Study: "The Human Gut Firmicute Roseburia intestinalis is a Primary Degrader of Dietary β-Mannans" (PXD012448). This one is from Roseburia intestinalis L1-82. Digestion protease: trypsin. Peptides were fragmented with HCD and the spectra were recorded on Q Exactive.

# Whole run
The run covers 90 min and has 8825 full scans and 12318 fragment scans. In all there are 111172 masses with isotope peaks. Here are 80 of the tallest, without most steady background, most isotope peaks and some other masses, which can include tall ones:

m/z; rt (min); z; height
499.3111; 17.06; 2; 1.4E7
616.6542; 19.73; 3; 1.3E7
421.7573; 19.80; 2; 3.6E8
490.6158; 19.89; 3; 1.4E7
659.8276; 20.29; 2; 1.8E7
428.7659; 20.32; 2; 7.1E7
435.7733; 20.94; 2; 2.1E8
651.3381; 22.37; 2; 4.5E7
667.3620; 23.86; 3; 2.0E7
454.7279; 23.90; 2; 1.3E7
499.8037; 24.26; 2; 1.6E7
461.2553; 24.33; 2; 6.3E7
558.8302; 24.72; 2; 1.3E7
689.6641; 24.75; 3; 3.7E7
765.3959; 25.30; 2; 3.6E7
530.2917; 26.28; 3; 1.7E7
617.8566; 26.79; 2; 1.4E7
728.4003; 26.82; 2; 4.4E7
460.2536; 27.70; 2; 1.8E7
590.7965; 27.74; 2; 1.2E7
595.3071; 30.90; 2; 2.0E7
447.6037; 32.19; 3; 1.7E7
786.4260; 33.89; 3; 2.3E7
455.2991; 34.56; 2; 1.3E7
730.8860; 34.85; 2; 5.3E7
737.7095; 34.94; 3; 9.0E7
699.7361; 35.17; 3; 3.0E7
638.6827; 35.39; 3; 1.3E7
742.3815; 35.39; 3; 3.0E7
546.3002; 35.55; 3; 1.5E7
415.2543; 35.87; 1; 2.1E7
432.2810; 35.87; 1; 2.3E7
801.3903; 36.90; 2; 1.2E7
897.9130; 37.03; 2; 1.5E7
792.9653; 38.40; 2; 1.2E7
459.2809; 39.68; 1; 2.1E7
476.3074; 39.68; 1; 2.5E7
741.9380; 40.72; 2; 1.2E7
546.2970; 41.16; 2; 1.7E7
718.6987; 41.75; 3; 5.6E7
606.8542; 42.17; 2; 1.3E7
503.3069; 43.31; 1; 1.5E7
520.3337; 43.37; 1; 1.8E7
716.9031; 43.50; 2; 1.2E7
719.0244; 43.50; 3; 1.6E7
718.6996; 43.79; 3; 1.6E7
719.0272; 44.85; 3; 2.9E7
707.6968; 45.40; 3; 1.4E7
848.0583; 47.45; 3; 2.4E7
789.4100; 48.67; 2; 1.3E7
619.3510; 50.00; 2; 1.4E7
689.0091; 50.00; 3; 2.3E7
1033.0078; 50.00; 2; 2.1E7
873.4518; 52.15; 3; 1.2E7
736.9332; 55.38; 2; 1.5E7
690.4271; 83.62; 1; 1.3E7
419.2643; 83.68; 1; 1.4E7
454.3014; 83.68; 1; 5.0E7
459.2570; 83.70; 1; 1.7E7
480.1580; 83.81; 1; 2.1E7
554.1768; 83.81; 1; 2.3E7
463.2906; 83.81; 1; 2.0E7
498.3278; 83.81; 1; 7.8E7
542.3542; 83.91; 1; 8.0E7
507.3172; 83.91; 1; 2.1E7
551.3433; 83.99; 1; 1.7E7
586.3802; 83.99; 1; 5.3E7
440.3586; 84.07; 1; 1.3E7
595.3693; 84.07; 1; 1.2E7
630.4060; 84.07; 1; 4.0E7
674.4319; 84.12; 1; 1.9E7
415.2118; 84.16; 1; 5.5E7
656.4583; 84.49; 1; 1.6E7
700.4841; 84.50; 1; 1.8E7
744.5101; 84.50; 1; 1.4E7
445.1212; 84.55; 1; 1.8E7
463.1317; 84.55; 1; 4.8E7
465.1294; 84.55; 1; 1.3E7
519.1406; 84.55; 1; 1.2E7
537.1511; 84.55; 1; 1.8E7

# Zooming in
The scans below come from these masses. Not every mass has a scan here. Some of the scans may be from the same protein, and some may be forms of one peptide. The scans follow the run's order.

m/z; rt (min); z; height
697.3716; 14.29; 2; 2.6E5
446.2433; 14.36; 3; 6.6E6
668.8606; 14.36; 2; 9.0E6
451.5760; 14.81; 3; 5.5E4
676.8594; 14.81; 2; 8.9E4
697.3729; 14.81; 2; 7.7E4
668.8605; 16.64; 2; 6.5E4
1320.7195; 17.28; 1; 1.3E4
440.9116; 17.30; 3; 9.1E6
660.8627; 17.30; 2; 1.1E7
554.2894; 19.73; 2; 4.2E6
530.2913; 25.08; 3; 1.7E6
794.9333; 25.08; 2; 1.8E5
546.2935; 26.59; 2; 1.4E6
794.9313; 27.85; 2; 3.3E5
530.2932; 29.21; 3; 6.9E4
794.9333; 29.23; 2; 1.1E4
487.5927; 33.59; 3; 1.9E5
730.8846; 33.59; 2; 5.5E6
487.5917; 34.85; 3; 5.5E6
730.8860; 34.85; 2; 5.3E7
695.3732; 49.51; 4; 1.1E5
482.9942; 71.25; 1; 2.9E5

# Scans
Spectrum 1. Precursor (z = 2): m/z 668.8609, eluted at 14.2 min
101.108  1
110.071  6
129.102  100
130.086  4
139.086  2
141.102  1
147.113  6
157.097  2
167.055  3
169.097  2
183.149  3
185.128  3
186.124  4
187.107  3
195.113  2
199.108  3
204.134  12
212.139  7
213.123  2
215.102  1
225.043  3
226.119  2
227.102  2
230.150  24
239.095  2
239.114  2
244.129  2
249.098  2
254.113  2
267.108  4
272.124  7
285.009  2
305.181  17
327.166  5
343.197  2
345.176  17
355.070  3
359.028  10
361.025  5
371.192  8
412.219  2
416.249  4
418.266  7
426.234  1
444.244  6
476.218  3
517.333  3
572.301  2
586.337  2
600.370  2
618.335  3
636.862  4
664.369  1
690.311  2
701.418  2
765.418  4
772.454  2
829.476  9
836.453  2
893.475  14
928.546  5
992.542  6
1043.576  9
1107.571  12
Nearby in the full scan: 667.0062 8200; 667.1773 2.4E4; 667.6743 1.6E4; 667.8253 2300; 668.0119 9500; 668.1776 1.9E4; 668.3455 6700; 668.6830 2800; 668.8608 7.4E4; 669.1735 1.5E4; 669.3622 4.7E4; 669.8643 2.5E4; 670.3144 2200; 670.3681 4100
Matched peaks:
101.108,imm(K)
129.102,y1-H2O
130.086,y1-NH3
147.113,y1
157.097,internal VG
186.124,y2-H2O
187.107,y2-NH3
204.134,y2
212.139,b2-H2O
213.123,b2-NH3
215.102,internal DV
230.150,b2
244.129,internal KD
272.124,internal DVG
305.181,y3
327.166,b3-H2O
343.197,internal KDV
345.176,b3
416.249,a4
418.266,y4
426.234,b4-H2O
444.244,b4
517.333,y5
572.301,b6
586.337,y12-CH4SO++
600.370,y6-CH4SO
618.335,y12++
636.862,prec-CH4SO++
664.369,y6
701.418,y7-CH4SO
765.418,y7
772.454,y8-CH4SO
829.476,y9-CH4SO
836.453,y8
893.475,y9
928.546,y10-CH4SO
992.542,y10
1043.576,y11-CH4SO
1107.571,y11
Best candidate: TKDVGATM[Oxidation]VITGK, 99%

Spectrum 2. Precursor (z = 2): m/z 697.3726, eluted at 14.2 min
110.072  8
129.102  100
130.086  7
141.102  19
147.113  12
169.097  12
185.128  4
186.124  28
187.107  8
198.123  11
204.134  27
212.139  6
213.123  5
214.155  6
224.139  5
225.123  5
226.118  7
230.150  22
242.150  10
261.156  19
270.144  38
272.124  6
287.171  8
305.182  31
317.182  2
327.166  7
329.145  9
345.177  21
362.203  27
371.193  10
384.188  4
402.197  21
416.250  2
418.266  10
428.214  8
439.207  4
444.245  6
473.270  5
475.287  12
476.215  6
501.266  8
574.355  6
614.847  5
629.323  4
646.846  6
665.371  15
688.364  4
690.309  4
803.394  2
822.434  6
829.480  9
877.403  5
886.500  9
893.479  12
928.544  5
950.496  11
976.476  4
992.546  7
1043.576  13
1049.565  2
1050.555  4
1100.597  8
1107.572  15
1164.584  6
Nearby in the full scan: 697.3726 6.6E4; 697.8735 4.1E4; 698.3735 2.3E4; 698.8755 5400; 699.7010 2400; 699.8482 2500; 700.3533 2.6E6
Matched peaks: -
Best candidate: unidentified

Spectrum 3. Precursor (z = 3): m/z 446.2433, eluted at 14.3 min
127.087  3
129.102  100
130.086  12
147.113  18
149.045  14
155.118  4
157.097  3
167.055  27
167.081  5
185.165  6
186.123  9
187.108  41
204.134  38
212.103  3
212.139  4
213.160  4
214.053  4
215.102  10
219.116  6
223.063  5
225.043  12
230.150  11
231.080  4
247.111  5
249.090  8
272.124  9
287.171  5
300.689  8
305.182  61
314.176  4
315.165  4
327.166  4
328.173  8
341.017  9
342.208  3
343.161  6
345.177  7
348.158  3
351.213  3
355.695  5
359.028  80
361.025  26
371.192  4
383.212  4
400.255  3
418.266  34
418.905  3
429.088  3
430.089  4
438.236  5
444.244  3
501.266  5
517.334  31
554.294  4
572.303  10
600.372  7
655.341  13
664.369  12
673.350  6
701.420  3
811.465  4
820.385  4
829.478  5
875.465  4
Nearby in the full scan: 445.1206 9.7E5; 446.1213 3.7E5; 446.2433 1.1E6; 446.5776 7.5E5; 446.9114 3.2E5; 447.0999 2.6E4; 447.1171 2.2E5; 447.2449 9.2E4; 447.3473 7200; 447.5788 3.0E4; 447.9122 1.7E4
The same neutral mass as scan 1, at another charge and at about the same time. Shared peaks include that scan's b4, b6, y1, y2, y3, y4, y5 and y6.
Matched peaks:
129.102,y1-H2O
130.086,y1-NH3
147.113,y1
157.097,internal VG
185.165,internal VI-CO
186.123,y2-H2O
187.108,y2-NH3
204.134,y2
212.139,b2-H2O
213.160,internal VI
215.102,internal DV
219.116,internal M[Oxidation]V-CO
230.150,b2
231.080,internal TM[Oxidation]-H2O
247.111,internal M[Oxidation]V
249.090,internal TM[Oxidation]
272.124,internal DVG
287.171,y3-H2O
305.182,y3
327.166,b3-H2O
328.173,b7-H2O++
343.161,internal DVGA
345.177,b3
348.158,internal TM[Oxidation]V
351.213,y7-CH4SO++
383.212,y7++
400.255,y4-H2O
418.266,y4
438.236,y9-H2O++
444.244,b4
501.266,b5
517.334,y5
554.294,y11++
572.303,b6
600.372,y6-CH4SO
655.341,b7-H2O
664.369,y6
673.350,b7
701.420,y7-CH4SO
820.385,b8
829.478,y9-CH4SO
875.465,y9-H2O
Best candidate: TKDVGATM[Oxidation]VITGK, 99%

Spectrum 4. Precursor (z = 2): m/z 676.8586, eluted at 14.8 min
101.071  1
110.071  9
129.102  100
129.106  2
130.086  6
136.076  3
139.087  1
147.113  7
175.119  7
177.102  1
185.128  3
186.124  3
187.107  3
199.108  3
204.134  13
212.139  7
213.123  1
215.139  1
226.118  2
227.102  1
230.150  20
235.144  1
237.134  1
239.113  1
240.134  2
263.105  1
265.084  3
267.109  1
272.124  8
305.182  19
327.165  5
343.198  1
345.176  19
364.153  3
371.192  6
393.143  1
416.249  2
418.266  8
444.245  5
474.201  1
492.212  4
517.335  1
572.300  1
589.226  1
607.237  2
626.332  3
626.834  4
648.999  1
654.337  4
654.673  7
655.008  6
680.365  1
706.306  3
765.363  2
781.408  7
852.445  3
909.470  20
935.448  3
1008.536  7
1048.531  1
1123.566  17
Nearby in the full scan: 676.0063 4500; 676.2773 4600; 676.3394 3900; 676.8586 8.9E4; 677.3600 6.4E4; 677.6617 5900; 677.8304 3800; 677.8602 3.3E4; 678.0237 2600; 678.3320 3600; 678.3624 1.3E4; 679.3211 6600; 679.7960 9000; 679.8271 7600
Against scan 3, the neutral mass is about 15.99 Da heavier. Shared peaks include scan 3's b3, b4, b6, y1, y2, y3, y4 and y5. Shifted by that mass: scan 3's y6 to 680.365.
Matched peaks:
129.102,y1-H2O
130.086,y1-NH3
147.113,y1
186.124,y2-H2O
187.107,y2-NH3
204.134,y2
212.139,b2-H2O
213.123,b2-NH3
215.139,internal IT
230.150,b2
263.105,internal M[Dioxidation]V
265.084,internal TM[Dioxidation]
272.124,internal DVG
305.182,y3
327.165,b3-H2O
343.198,internal KDV
345.176,b3
364.153,internal TM[Dioxidation]V
393.143,internal GATM[Dioxidation]
416.249,a4
418.266,y4
444.245,b4
517.335,y5
572.300,b6
626.332,y12++
626.834,y12++ isotope
680.365,y6
781.408,y7
852.445,y8
909.470,y9
935.448,b9
1008.536,y10
1048.531,b10
1123.566,y11
Best candidate: TKDVGATM[Dioxidation]VITGK, 90%

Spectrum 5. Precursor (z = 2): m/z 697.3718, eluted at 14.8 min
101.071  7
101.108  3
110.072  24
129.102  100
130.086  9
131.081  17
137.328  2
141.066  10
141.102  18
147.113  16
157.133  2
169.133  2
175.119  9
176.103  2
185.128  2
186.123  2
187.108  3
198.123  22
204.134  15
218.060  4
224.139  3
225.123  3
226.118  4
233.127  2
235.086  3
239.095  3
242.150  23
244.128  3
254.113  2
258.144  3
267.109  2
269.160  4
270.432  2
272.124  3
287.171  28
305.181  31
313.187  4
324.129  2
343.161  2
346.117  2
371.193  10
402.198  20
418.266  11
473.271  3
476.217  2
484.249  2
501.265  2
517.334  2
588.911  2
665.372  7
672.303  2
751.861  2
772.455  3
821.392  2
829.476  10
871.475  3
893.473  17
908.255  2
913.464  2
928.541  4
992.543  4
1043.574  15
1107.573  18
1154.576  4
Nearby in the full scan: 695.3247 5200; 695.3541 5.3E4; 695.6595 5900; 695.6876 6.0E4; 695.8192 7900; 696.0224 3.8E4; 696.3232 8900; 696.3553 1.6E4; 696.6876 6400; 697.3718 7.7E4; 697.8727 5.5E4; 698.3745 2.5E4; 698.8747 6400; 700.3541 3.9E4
Against scan 3, the neutral mass is about 57.02 Da heavier. Recurring here: scan 3's y1, y2, y3, y4 and y5. Moved by the same mass: that scan's b2 to 287.171, b3 to 402.198, b4 to 501.265.
Matched peaks:
101.108,imm(K)
129.102,y1-H2O
130.086,y1-NH3
131.081,a1
147.113,y1
186.123,y2-H2O
187.108,y2-NH3
204.134,y2
269.160,b2-H2O
272.124,internal DVG
287.171,b2
305.181,y3
343.161,internal DVGA
402.198,b3
418.266,y4
473.271,a4
501.265,b4
517.334,y5
665.372,prec-CH4SO++
772.455,y8-CH4SO
829.476,y9-CH4SO
893.473,y9
928.541,y10-CH4SO
992.543,y10
1043.574,y11-CH4SO
1107.573,y11
Best candidate: [Carbamidomethyl]-TKDVGATM[Oxidation]VITGK, 70%; something unlisted, 30%

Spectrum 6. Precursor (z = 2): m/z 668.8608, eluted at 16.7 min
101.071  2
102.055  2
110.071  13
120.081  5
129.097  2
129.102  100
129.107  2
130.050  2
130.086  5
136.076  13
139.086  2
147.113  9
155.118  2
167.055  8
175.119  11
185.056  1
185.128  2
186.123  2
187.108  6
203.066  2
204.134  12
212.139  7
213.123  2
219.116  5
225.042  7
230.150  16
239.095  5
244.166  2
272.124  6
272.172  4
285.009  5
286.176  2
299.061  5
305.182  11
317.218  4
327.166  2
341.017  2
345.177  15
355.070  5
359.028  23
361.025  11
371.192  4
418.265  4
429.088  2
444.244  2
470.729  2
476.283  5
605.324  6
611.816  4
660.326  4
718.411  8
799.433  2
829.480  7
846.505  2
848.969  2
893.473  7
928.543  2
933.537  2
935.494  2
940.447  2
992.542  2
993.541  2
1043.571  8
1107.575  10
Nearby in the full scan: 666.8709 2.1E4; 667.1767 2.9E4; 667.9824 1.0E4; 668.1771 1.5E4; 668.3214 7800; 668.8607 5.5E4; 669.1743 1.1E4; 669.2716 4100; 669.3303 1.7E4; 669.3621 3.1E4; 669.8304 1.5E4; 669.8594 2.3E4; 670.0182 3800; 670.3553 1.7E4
The same precursor as scan 1, but 2 min later. The peaks in common include that scan's b4, y1, y2, y3, y4, y9, y10 and y11.
Matched peaks:
129.102,y1-H2O
130.086,y1-NH3
147.113,y1
186.123,y2-H2O
187.108,y2-NH3
204.134,y2
212.139,b2-H2O
213.123,b2-NH3
230.150,b2
272.124,internal DVG
305.182,y3
327.166,b3-H2O
345.177,b3
418.265,y4
444.244,b4
829.480,y9-CH4SO
893.473,y9
928.543,y10-CH4SO
992.542,y10
993.541,y10 isotope
1043.571,y11-CH4SO
1107.575,y11
Best candidate: TKDVGATM[Oxidation]VITGK, 99%

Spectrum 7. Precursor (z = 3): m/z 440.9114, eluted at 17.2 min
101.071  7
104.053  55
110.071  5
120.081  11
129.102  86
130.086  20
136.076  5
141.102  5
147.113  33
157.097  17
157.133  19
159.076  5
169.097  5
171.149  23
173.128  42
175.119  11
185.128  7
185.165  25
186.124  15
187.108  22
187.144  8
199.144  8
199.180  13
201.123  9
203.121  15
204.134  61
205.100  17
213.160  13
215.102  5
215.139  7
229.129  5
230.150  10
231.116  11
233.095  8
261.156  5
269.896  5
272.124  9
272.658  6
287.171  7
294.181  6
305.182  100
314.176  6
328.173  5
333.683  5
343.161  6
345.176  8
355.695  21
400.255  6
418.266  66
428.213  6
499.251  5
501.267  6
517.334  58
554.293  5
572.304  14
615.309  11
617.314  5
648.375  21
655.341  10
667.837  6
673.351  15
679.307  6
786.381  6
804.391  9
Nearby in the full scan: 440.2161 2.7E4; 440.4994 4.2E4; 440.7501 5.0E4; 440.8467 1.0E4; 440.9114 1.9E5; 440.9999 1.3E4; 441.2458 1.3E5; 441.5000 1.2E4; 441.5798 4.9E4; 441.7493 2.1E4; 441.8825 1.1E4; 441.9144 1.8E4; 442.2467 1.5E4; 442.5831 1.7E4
Relative to scan 6, this peptide measures about 15.99 Da lighter. Shared peaks include scan 6's b2, b3, y1, y2, y3 and y4.
Matched peaks:
104.053,imm(M)
129.102,y1-H2O
130.086,y1-NH3
147.113,y1
157.097,internal VG
159.076,internal TG
185.165,internal VI-CO
186.124,y2-H2O
187.108,y2-NH3
187.144,internal IT-CO
201.123,y4-NH3++
203.121,internal MV-CO
204.134,y2
205.100,internal TM-CO
213.160,internal VI
215.102,internal DV
215.139,internal IT
230.150,b2
231.116,internal MV
233.095,internal TM
272.124,internal DVG
287.171,y3-H2O
305.182,y3
328.173,b7-H2O++
343.161,internal DVGA
345.176,b3
400.255,y4-H2O
418.266,y4
501.267,b5
517.334,y5
554.293,b6-H2O
572.304,b6
648.375,y6
655.341,b7-H2O
673.351,b7
786.381,b8-H2O
804.391,b8
Best candidate: TKDVGATMVITGK, 99%

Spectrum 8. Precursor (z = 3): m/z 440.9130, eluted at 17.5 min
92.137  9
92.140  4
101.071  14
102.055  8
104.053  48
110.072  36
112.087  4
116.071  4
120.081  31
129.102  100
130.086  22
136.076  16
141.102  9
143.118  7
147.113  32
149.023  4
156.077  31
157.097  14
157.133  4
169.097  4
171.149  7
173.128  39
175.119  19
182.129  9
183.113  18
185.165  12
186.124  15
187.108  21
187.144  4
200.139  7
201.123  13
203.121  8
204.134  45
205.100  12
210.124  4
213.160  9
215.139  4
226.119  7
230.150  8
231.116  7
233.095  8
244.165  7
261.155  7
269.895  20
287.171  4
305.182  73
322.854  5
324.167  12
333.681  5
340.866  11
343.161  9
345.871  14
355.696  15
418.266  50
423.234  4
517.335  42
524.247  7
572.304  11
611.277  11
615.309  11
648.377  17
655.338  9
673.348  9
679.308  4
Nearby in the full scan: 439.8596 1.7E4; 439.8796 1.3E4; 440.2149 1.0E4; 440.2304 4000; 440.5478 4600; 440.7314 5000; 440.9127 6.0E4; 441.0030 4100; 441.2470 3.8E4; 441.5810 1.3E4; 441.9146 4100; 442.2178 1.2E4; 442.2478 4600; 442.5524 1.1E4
Same precursor as scan 7 and at about the same time. Recurring here: scan 7's b6, b7, y1, y2, y3, y4, y5 and y6.
Matched peaks:
104.053,imm(M)
129.102,y1-H2O
130.086,y1-NH3
147.113,y1
186.124,y2-H2O
187.108,y2-NH3
201.123,y4-NH3++
204.134,y2
230.150,b2
287.171,y3-H2O
305.182,y3
343.161,internal DVGA
418.266,y4
517.335,y5
572.304,b6
648.377,y6
655.338,b7-H2O
673.348,b7
Best candidate: TKDVGATMVITGK, 99%

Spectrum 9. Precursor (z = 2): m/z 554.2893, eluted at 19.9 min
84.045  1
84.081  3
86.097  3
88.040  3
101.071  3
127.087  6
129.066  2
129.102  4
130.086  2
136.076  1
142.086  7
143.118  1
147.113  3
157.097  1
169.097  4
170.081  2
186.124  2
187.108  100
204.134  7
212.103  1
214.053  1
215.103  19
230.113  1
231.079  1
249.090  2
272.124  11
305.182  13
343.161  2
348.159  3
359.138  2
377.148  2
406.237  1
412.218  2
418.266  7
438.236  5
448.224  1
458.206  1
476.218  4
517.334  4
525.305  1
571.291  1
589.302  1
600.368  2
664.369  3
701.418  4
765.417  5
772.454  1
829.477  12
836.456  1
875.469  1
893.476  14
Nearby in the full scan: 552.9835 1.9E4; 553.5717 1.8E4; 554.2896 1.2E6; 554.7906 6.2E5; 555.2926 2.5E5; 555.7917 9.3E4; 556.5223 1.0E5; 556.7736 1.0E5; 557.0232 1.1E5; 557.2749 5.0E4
Against scan 6, the neutral mass is about 229.14 Da lighter. Recurring here: scan 6's y1, y2, y3, y4 and y9. Moved by the same mass: scan 6's b4 to 215.103 (b2 here).
Matched peaks:
84.081,imm(K-NH3)
86.097,imm(L/I)
88.040,a1
101.071,internal GA-CO
129.066,internal GA
129.102,y1-H2O
130.086,y1-NH3
147.113,y1
157.097,internal VG
186.124,y2-H2O
187.108,a2
204.134,y2
212.103,internal GAT-H2O
215.103,b2
230.113,internal GAT
231.079,internal TM[Oxidation]-H2O
249.090,internal TM[Oxidation]
272.124,b3
305.182,y3
343.161,b4
348.159,internal TM[Oxidation]V
377.148,internal GATM[Oxidation]
418.266,y4
438.236,y9-H2O++
517.334,y5
600.368,y6-CH4SO
664.369,y6
701.418,y7-CH4SO
765.417,y7
772.454,y8-CH4SO
829.477,y9-CH4SO
836.456,y8
875.469,y9-H2O
893.476,y9
Best candidate: DVGATM[Oxidation]VITGK, 99%

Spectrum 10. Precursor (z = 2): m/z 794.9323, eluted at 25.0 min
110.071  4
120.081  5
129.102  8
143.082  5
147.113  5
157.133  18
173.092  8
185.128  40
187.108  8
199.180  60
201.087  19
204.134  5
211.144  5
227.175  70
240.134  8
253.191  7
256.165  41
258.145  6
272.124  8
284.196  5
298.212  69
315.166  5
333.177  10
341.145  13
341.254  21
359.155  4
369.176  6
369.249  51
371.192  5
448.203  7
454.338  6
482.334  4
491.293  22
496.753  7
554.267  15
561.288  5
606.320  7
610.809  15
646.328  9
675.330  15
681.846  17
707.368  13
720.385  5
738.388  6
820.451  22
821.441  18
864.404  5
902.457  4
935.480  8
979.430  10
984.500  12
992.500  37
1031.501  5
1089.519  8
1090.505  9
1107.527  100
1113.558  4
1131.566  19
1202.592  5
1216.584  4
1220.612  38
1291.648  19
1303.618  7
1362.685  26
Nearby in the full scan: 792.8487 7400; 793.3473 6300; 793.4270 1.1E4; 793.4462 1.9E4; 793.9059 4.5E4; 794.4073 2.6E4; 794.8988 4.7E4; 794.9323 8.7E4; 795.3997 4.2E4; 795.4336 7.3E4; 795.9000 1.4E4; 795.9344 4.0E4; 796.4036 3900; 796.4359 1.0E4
Matched peaks:
129.102,y1-H2O
143.082,internal AA
147.113,y1
157.133,internal LA-CO
185.128,internal LA
199.180,a2
227.175,b2
256.165,internal LAA
298.212,b3
341.254,a4
369.249,b4
371.192,internal AALD
454.338,a5
482.334,b5
491.293,y4
496.753,y9++
554.267,y10++
606.320,y5
610.809,y11++
646.328,y12++
681.846,y13++
707.368,y6
738.388,y14++
820.451,y7
935.480,y8
992.500,y9
1089.519,y10-H2O
1090.505,y10-NH3
1107.527,y10
1202.592,y11-H2O
1220.612,y11
1291.648,y12
1362.685,y13
Best candidate: ILAALDGDITDSTRK, 99%

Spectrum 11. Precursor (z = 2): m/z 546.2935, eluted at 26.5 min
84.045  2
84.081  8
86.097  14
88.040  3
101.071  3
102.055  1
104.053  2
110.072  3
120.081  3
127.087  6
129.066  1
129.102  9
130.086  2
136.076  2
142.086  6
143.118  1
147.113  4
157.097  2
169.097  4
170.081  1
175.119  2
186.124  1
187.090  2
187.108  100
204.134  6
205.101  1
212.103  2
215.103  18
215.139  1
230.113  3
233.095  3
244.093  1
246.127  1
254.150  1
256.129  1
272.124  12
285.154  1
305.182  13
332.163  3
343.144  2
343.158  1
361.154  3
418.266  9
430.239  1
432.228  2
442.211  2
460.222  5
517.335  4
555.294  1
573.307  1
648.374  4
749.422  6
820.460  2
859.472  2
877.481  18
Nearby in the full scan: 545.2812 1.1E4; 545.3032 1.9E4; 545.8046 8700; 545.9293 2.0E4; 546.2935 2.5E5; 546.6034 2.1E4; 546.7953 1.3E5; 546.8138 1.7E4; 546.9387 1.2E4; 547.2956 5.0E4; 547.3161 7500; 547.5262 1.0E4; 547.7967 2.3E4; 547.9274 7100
Compared with scan 9, the neutral mass is about 15.99 Da lighter. Shared peaks include scan 9's b2, b3, b4, y1, y2, y3, y4 and y5. Shifted by that mass: scan 9's y6 to 648.374, y7 to 749.422, y8 to 820.460, y9 to 877.481.
Matched peaks:
84.081,imm(K-NH3)
86.097,imm(L/I)
88.040,a1
101.071,internal GA-CO
104.053,imm(M)
129.066,internal GA
129.102,y1-H2O
130.086,y1-NH3
147.113,y1
157.097,internal VG
186.124,y2-H2O
187.108,a2
204.134,y2
205.101,internal TM-CO
212.103,internal GAT-H2O
215.103,b2
215.139,internal IT
230.113,internal GAT
233.095,internal TM
272.124,b3
305.182,y3
332.163,internal TMV
343.158,b4
361.154,internal GATM
418.266,y4
430.239,y9-H2O++
517.335,y5
648.374,y6
749.422,y7
820.460,y8
859.472,y9-H2O
877.481,y9
Best candidate: DVGATMVITGK, 99%

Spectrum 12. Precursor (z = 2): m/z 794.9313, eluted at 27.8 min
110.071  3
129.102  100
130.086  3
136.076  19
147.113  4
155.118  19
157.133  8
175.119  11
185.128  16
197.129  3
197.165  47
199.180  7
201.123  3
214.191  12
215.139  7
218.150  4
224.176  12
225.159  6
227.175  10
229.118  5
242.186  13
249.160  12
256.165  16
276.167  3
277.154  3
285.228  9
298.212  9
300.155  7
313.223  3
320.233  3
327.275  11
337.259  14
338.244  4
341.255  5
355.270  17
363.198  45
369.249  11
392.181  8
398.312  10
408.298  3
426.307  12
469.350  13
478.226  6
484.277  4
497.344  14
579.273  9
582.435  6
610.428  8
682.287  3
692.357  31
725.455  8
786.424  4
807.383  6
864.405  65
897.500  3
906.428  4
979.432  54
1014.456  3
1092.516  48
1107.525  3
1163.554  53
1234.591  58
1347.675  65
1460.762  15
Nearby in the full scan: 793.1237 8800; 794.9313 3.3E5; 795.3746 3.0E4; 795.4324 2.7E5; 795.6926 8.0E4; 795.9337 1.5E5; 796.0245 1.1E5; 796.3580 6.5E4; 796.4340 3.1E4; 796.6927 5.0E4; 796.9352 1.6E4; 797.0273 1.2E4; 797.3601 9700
Matched peaks:
157.133,internal LA-CO
175.119,y1
185.128,internal LA
197.129,internal IT-H2O
199.180,internal IL-CO
201.123,internal LD-CO
214.191,a2
215.139,internal IT
224.176,b2-H2O
225.159,b2-NH3
227.175,internal IL
229.118,internal LD
242.186,b2
256.165,internal LAA
276.167,y2
298.212,internal ILA
300.155,internal ALD
327.275,a3
337.259,b3-H2O
338.244,b3-NH3
355.270,b3
363.198,y3
369.249,internal ILAA
398.312,a4
408.298,b4-H2O
426.307,b4
469.350,a5
478.226,y4
497.344,b5
579.273,y5
582.435,a6
610.428,b6
692.357,y6
725.455,b7
786.424,prec-NH3++
807.383,y7
864.405,y8
897.500,b9
979.432,y9
1092.516,y10
1163.554,y11
1234.591,y12
1347.675,y13
1460.762,y14
Best candidate: KILAALDGDITDSTR, 99%

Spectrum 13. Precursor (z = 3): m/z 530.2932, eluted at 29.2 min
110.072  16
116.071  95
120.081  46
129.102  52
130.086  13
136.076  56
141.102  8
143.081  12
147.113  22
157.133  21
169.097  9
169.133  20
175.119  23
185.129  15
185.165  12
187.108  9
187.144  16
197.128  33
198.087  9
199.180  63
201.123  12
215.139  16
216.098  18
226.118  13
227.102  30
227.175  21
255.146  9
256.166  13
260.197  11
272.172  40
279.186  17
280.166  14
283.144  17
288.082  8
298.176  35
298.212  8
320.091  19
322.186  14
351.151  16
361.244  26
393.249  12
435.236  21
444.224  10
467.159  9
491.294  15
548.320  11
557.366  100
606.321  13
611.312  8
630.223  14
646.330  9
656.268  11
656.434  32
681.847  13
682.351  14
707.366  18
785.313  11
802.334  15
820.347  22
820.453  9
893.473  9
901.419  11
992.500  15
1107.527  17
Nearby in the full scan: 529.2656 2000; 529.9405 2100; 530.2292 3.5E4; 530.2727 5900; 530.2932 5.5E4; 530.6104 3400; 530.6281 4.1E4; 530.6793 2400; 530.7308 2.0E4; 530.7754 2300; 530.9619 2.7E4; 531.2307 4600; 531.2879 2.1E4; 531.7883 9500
Same neutral mass as scan 10, in a different charge state, but 4 min later. Recurring here: that scan's y4, y5, y6, y7, y9, y10, y12++ and y13++.
Matched peaks:
129.102,y1-H2O
130.086,y1-NH3
147.113,y1
199.180,a2
227.175,b2
298.212,b3
491.294,y4
606.321,y5
646.330,y12++
681.847,y13++
682.351,y13++ isotope
707.366,y6
820.453,y7
992.500,y9
1107.527,y10
Best candidate: ILAALDGDITDSTRK, 99%

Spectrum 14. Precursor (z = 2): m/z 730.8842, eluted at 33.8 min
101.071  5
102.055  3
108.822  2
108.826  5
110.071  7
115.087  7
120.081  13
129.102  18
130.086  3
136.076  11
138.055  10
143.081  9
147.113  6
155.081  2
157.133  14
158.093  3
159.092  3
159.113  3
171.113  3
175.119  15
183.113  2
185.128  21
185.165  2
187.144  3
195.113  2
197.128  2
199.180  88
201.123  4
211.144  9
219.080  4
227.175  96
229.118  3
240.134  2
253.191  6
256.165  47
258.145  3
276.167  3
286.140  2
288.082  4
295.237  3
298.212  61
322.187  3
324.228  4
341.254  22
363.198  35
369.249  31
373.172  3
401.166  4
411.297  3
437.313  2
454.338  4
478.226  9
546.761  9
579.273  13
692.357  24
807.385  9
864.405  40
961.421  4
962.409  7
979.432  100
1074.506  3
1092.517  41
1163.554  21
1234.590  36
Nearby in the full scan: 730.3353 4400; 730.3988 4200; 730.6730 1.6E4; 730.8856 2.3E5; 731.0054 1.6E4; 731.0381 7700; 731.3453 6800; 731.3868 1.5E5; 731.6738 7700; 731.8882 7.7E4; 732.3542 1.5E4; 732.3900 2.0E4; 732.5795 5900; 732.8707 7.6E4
Compared with scan 12, the neutral mass is about 128.09 Da lighter. The peaks in common include that scan's y5, y6, y7, y8, y9, y10, y11 and y12. Moved by the same mass: scan 12's b3 to 227.175 (b2 here), b4 to 298.212 (b3 here), b5 to 369.249 (b4 here).
Matched peaks:
115.087,internal AA-CO
143.081,internal AA
157.133,internal LA-CO
158.093,y1-NH3
175.119,y1
185.128,internal LA
199.180,a2
201.123,internal LD-CO
227.175,b2
229.118,internal LD
256.165,internal LAA
276.167,y2
286.140,internal LDG
288.082,internal DGD
298.212,b3
341.254,a4
363.198,y3
369.249,b4
401.166,internal LDGD
478.226,y4
546.761,y10++
579.273,y5
692.357,y6
807.385,y7
864.405,y8
961.421,y9-H2O
962.409,y9-NH3
979.432,y9
1074.506,y10-H2O
1092.517,y10
1163.554,y11
1234.590,y12
Best candidate: ILAALDGDITDSTR, 99%

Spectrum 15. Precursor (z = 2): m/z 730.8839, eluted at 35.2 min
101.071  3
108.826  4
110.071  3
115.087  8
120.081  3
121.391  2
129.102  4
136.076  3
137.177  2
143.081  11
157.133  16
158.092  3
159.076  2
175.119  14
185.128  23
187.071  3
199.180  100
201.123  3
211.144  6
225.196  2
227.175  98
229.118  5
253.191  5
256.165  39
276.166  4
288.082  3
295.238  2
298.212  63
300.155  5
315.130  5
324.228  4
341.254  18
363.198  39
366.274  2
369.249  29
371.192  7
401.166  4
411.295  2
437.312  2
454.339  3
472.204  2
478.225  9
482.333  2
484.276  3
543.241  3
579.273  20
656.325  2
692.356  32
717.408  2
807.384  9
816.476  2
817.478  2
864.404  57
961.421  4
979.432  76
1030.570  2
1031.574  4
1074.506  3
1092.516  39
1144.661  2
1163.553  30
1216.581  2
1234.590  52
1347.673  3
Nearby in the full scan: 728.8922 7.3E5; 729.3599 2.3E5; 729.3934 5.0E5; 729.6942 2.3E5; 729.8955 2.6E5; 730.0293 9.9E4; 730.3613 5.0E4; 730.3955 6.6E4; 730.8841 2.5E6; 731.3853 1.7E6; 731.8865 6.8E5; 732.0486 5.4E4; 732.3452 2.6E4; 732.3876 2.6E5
Same precursor as scan 14. Shared peaks include that scan's y5, y6, y7, y8, y9, y10, y11 and y12.
Matched peaks:
115.087,internal AA-CO
143.081,internal AA
157.133,internal LA-CO
158.092,y1-NH3
175.119,y1
185.128,internal LA
199.180,a2
201.123,internal LD-CO
227.175,b2
229.118,internal LD
256.165,internal LAA
276.166,y2
288.082,internal DGD
298.212,b3
300.155,internal ALD
341.254,a4
363.198,y3
369.249,b4
371.192,internal AALD
401.166,internal LDGD
454.339,a5
478.225,y4
482.333,b5
579.273,y5
692.356,y6
807.384,y7
864.404,y8
961.421,y9-H2O
979.432,y9
1074.506,y10-H2O
1092.516,y10
1163.553,y11
1216.581,y12-H2O
1234.590,y12
1347.673,y13
Best candidate: ILAALDGDITDSTR, 99%

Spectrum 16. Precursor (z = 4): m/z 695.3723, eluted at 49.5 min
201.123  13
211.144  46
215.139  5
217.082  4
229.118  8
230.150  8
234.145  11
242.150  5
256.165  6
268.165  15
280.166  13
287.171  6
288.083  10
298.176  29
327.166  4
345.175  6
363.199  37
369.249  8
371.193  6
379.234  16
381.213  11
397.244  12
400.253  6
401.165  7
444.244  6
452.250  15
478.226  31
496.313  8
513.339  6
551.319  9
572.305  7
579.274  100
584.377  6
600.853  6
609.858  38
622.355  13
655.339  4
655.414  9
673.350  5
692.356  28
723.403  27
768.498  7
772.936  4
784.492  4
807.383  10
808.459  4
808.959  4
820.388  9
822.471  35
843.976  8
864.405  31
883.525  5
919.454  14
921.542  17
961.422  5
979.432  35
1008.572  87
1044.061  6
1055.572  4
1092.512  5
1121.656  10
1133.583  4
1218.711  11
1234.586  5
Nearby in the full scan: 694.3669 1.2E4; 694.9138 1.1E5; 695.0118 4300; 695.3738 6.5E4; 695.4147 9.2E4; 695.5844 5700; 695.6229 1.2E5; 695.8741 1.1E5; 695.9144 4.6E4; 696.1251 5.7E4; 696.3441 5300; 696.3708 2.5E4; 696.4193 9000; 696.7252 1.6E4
Relative to scan 3, the neutral mass is about 1441.75 Da heavier. The peaks in common include scan 3's b2, b3, b4, b6, b7 and b8.
Matched peaks:
201.123,internal LD-CO
215.139,internal IT
217.082,internal TD
229.118,internal LD
230.150,b2
256.165,internal LAA
287.171,internal TGK
288.083,internal DGD
327.166,b3-H2O
345.175,b3
363.199,y3
369.249,internal ILAA
371.193,internal AALD
400.253,internal ITGK
401.165,internal LDGD
444.244,b4
478.226,y4
572.305,b6
579.274,y5
655.339,b7-H2O
673.350,b7
692.356,y6
772.936,b15++
807.383,y7
808.459,b16++
808.959,b16++ isotope
820.388,b8
843.976,b17++
864.405,y8
919.454,b9
961.422,y9-H2O
979.432,y9
1044.061,b21++
1092.512,y10
1133.583,b11
1234.586,y12
Best candidate: TKDVGATM[Oxidation]VITGKILAALDGDITDSTR, 99%
Probably co-isolated: GIPISVVTAVAFSK/2 at m/z 694.92, with y2 234.145, b3 268.165, y3 381.213, y4 452.250, y5 551.319, y6 622.355, y7 723.403, y8 822.471, y9 921.542, y10 1008.572, y11 1121.656, y12 1218.711

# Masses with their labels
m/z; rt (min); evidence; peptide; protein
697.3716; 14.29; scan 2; not assigned; -
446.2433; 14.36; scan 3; TKDVGATM[Oxidation]VITGK; Membrane-associated protease 1 (C7GEE9)
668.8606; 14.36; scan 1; TKDVGATM[Oxidation]VITGK; Membrane-associated protease 1 (C7GEE9)
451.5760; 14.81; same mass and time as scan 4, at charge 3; TKDVGATM[Dioxidation]VITGK; Membrane-associated protease 1 (C7GEE9)
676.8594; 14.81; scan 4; TKDVGATM[Dioxidation]VITGK; Membrane-associated protease 1 (C7GEE9)
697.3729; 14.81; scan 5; [Carbamidomethyl]-TKDVGATM[Oxidation]VITGK (uncertain); Membrane-associated protease 1 (C7GEE9), if the peptide is right
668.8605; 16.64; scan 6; TKDVGATM[Oxidation]VITGK; Membrane-associated protease 1 (C7GEE9)
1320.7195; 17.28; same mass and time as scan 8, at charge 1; TKDVGATMVITGK; Membrane-associated protease 1 (C7GEE9)
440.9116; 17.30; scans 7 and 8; TKDVGATMVITGK; Membrane-associated protease 1 (C7GEE9)
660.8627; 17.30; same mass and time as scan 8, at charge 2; TKDVGATMVITGK; Membrane-associated protease 1 (C7GEE9)
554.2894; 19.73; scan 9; DVGATM[Oxidation]VITGK; Membrane-associated protease 1 (C7GEE9)
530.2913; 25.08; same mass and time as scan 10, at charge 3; ILAALDGDITDSTRK; Membrane-associated protease 1 (C7GEE9)
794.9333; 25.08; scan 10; ILAALDGDITDSTRK; Membrane-associated protease 1 (C7GEE9)
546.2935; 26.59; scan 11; DVGATMVITGK; Membrane-associated protease 1 (C7GEE9)
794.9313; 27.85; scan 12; KILAALDGDITDSTR; Membrane-associated protease 1 (C7GEE9)
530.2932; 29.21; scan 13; ILAALDGDITDSTRK; Membrane-associated protease 1 (C7GEE9)
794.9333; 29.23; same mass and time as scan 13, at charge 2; ILAALDGDITDSTRK; Membrane-associated protease 1 (C7GEE9)
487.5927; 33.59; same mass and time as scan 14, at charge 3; ILAALDGDITDSTR; Membrane-associated protease 1 (C7GEE9)
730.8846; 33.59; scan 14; ILAALDGDITDSTR; Membrane-associated protease 1 (C7GEE9)
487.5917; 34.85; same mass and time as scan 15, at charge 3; ILAALDGDITDSTR; Membrane-associated protease 1 (C7GEE9)
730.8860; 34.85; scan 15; ILAALDGDITDSTR; Membrane-associated protease 1 (C7GEE9)
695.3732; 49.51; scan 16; TKDVGATM[Oxidation]VITGKILAALDGDITDSTR; Membrane-associated protease 1 (C7GEE9)
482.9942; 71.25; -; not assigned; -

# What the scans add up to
- Scans 1, 3, 4, 6, 7, 8, 9, 10, 11, 12, 13, 14, 15 and 16: 6 peptides of Membrane-associated protease 1 (RIL182_02785, C7GEE9). These scans cover residues 37-64 of its 141 residues. Scan 5 may belong here too.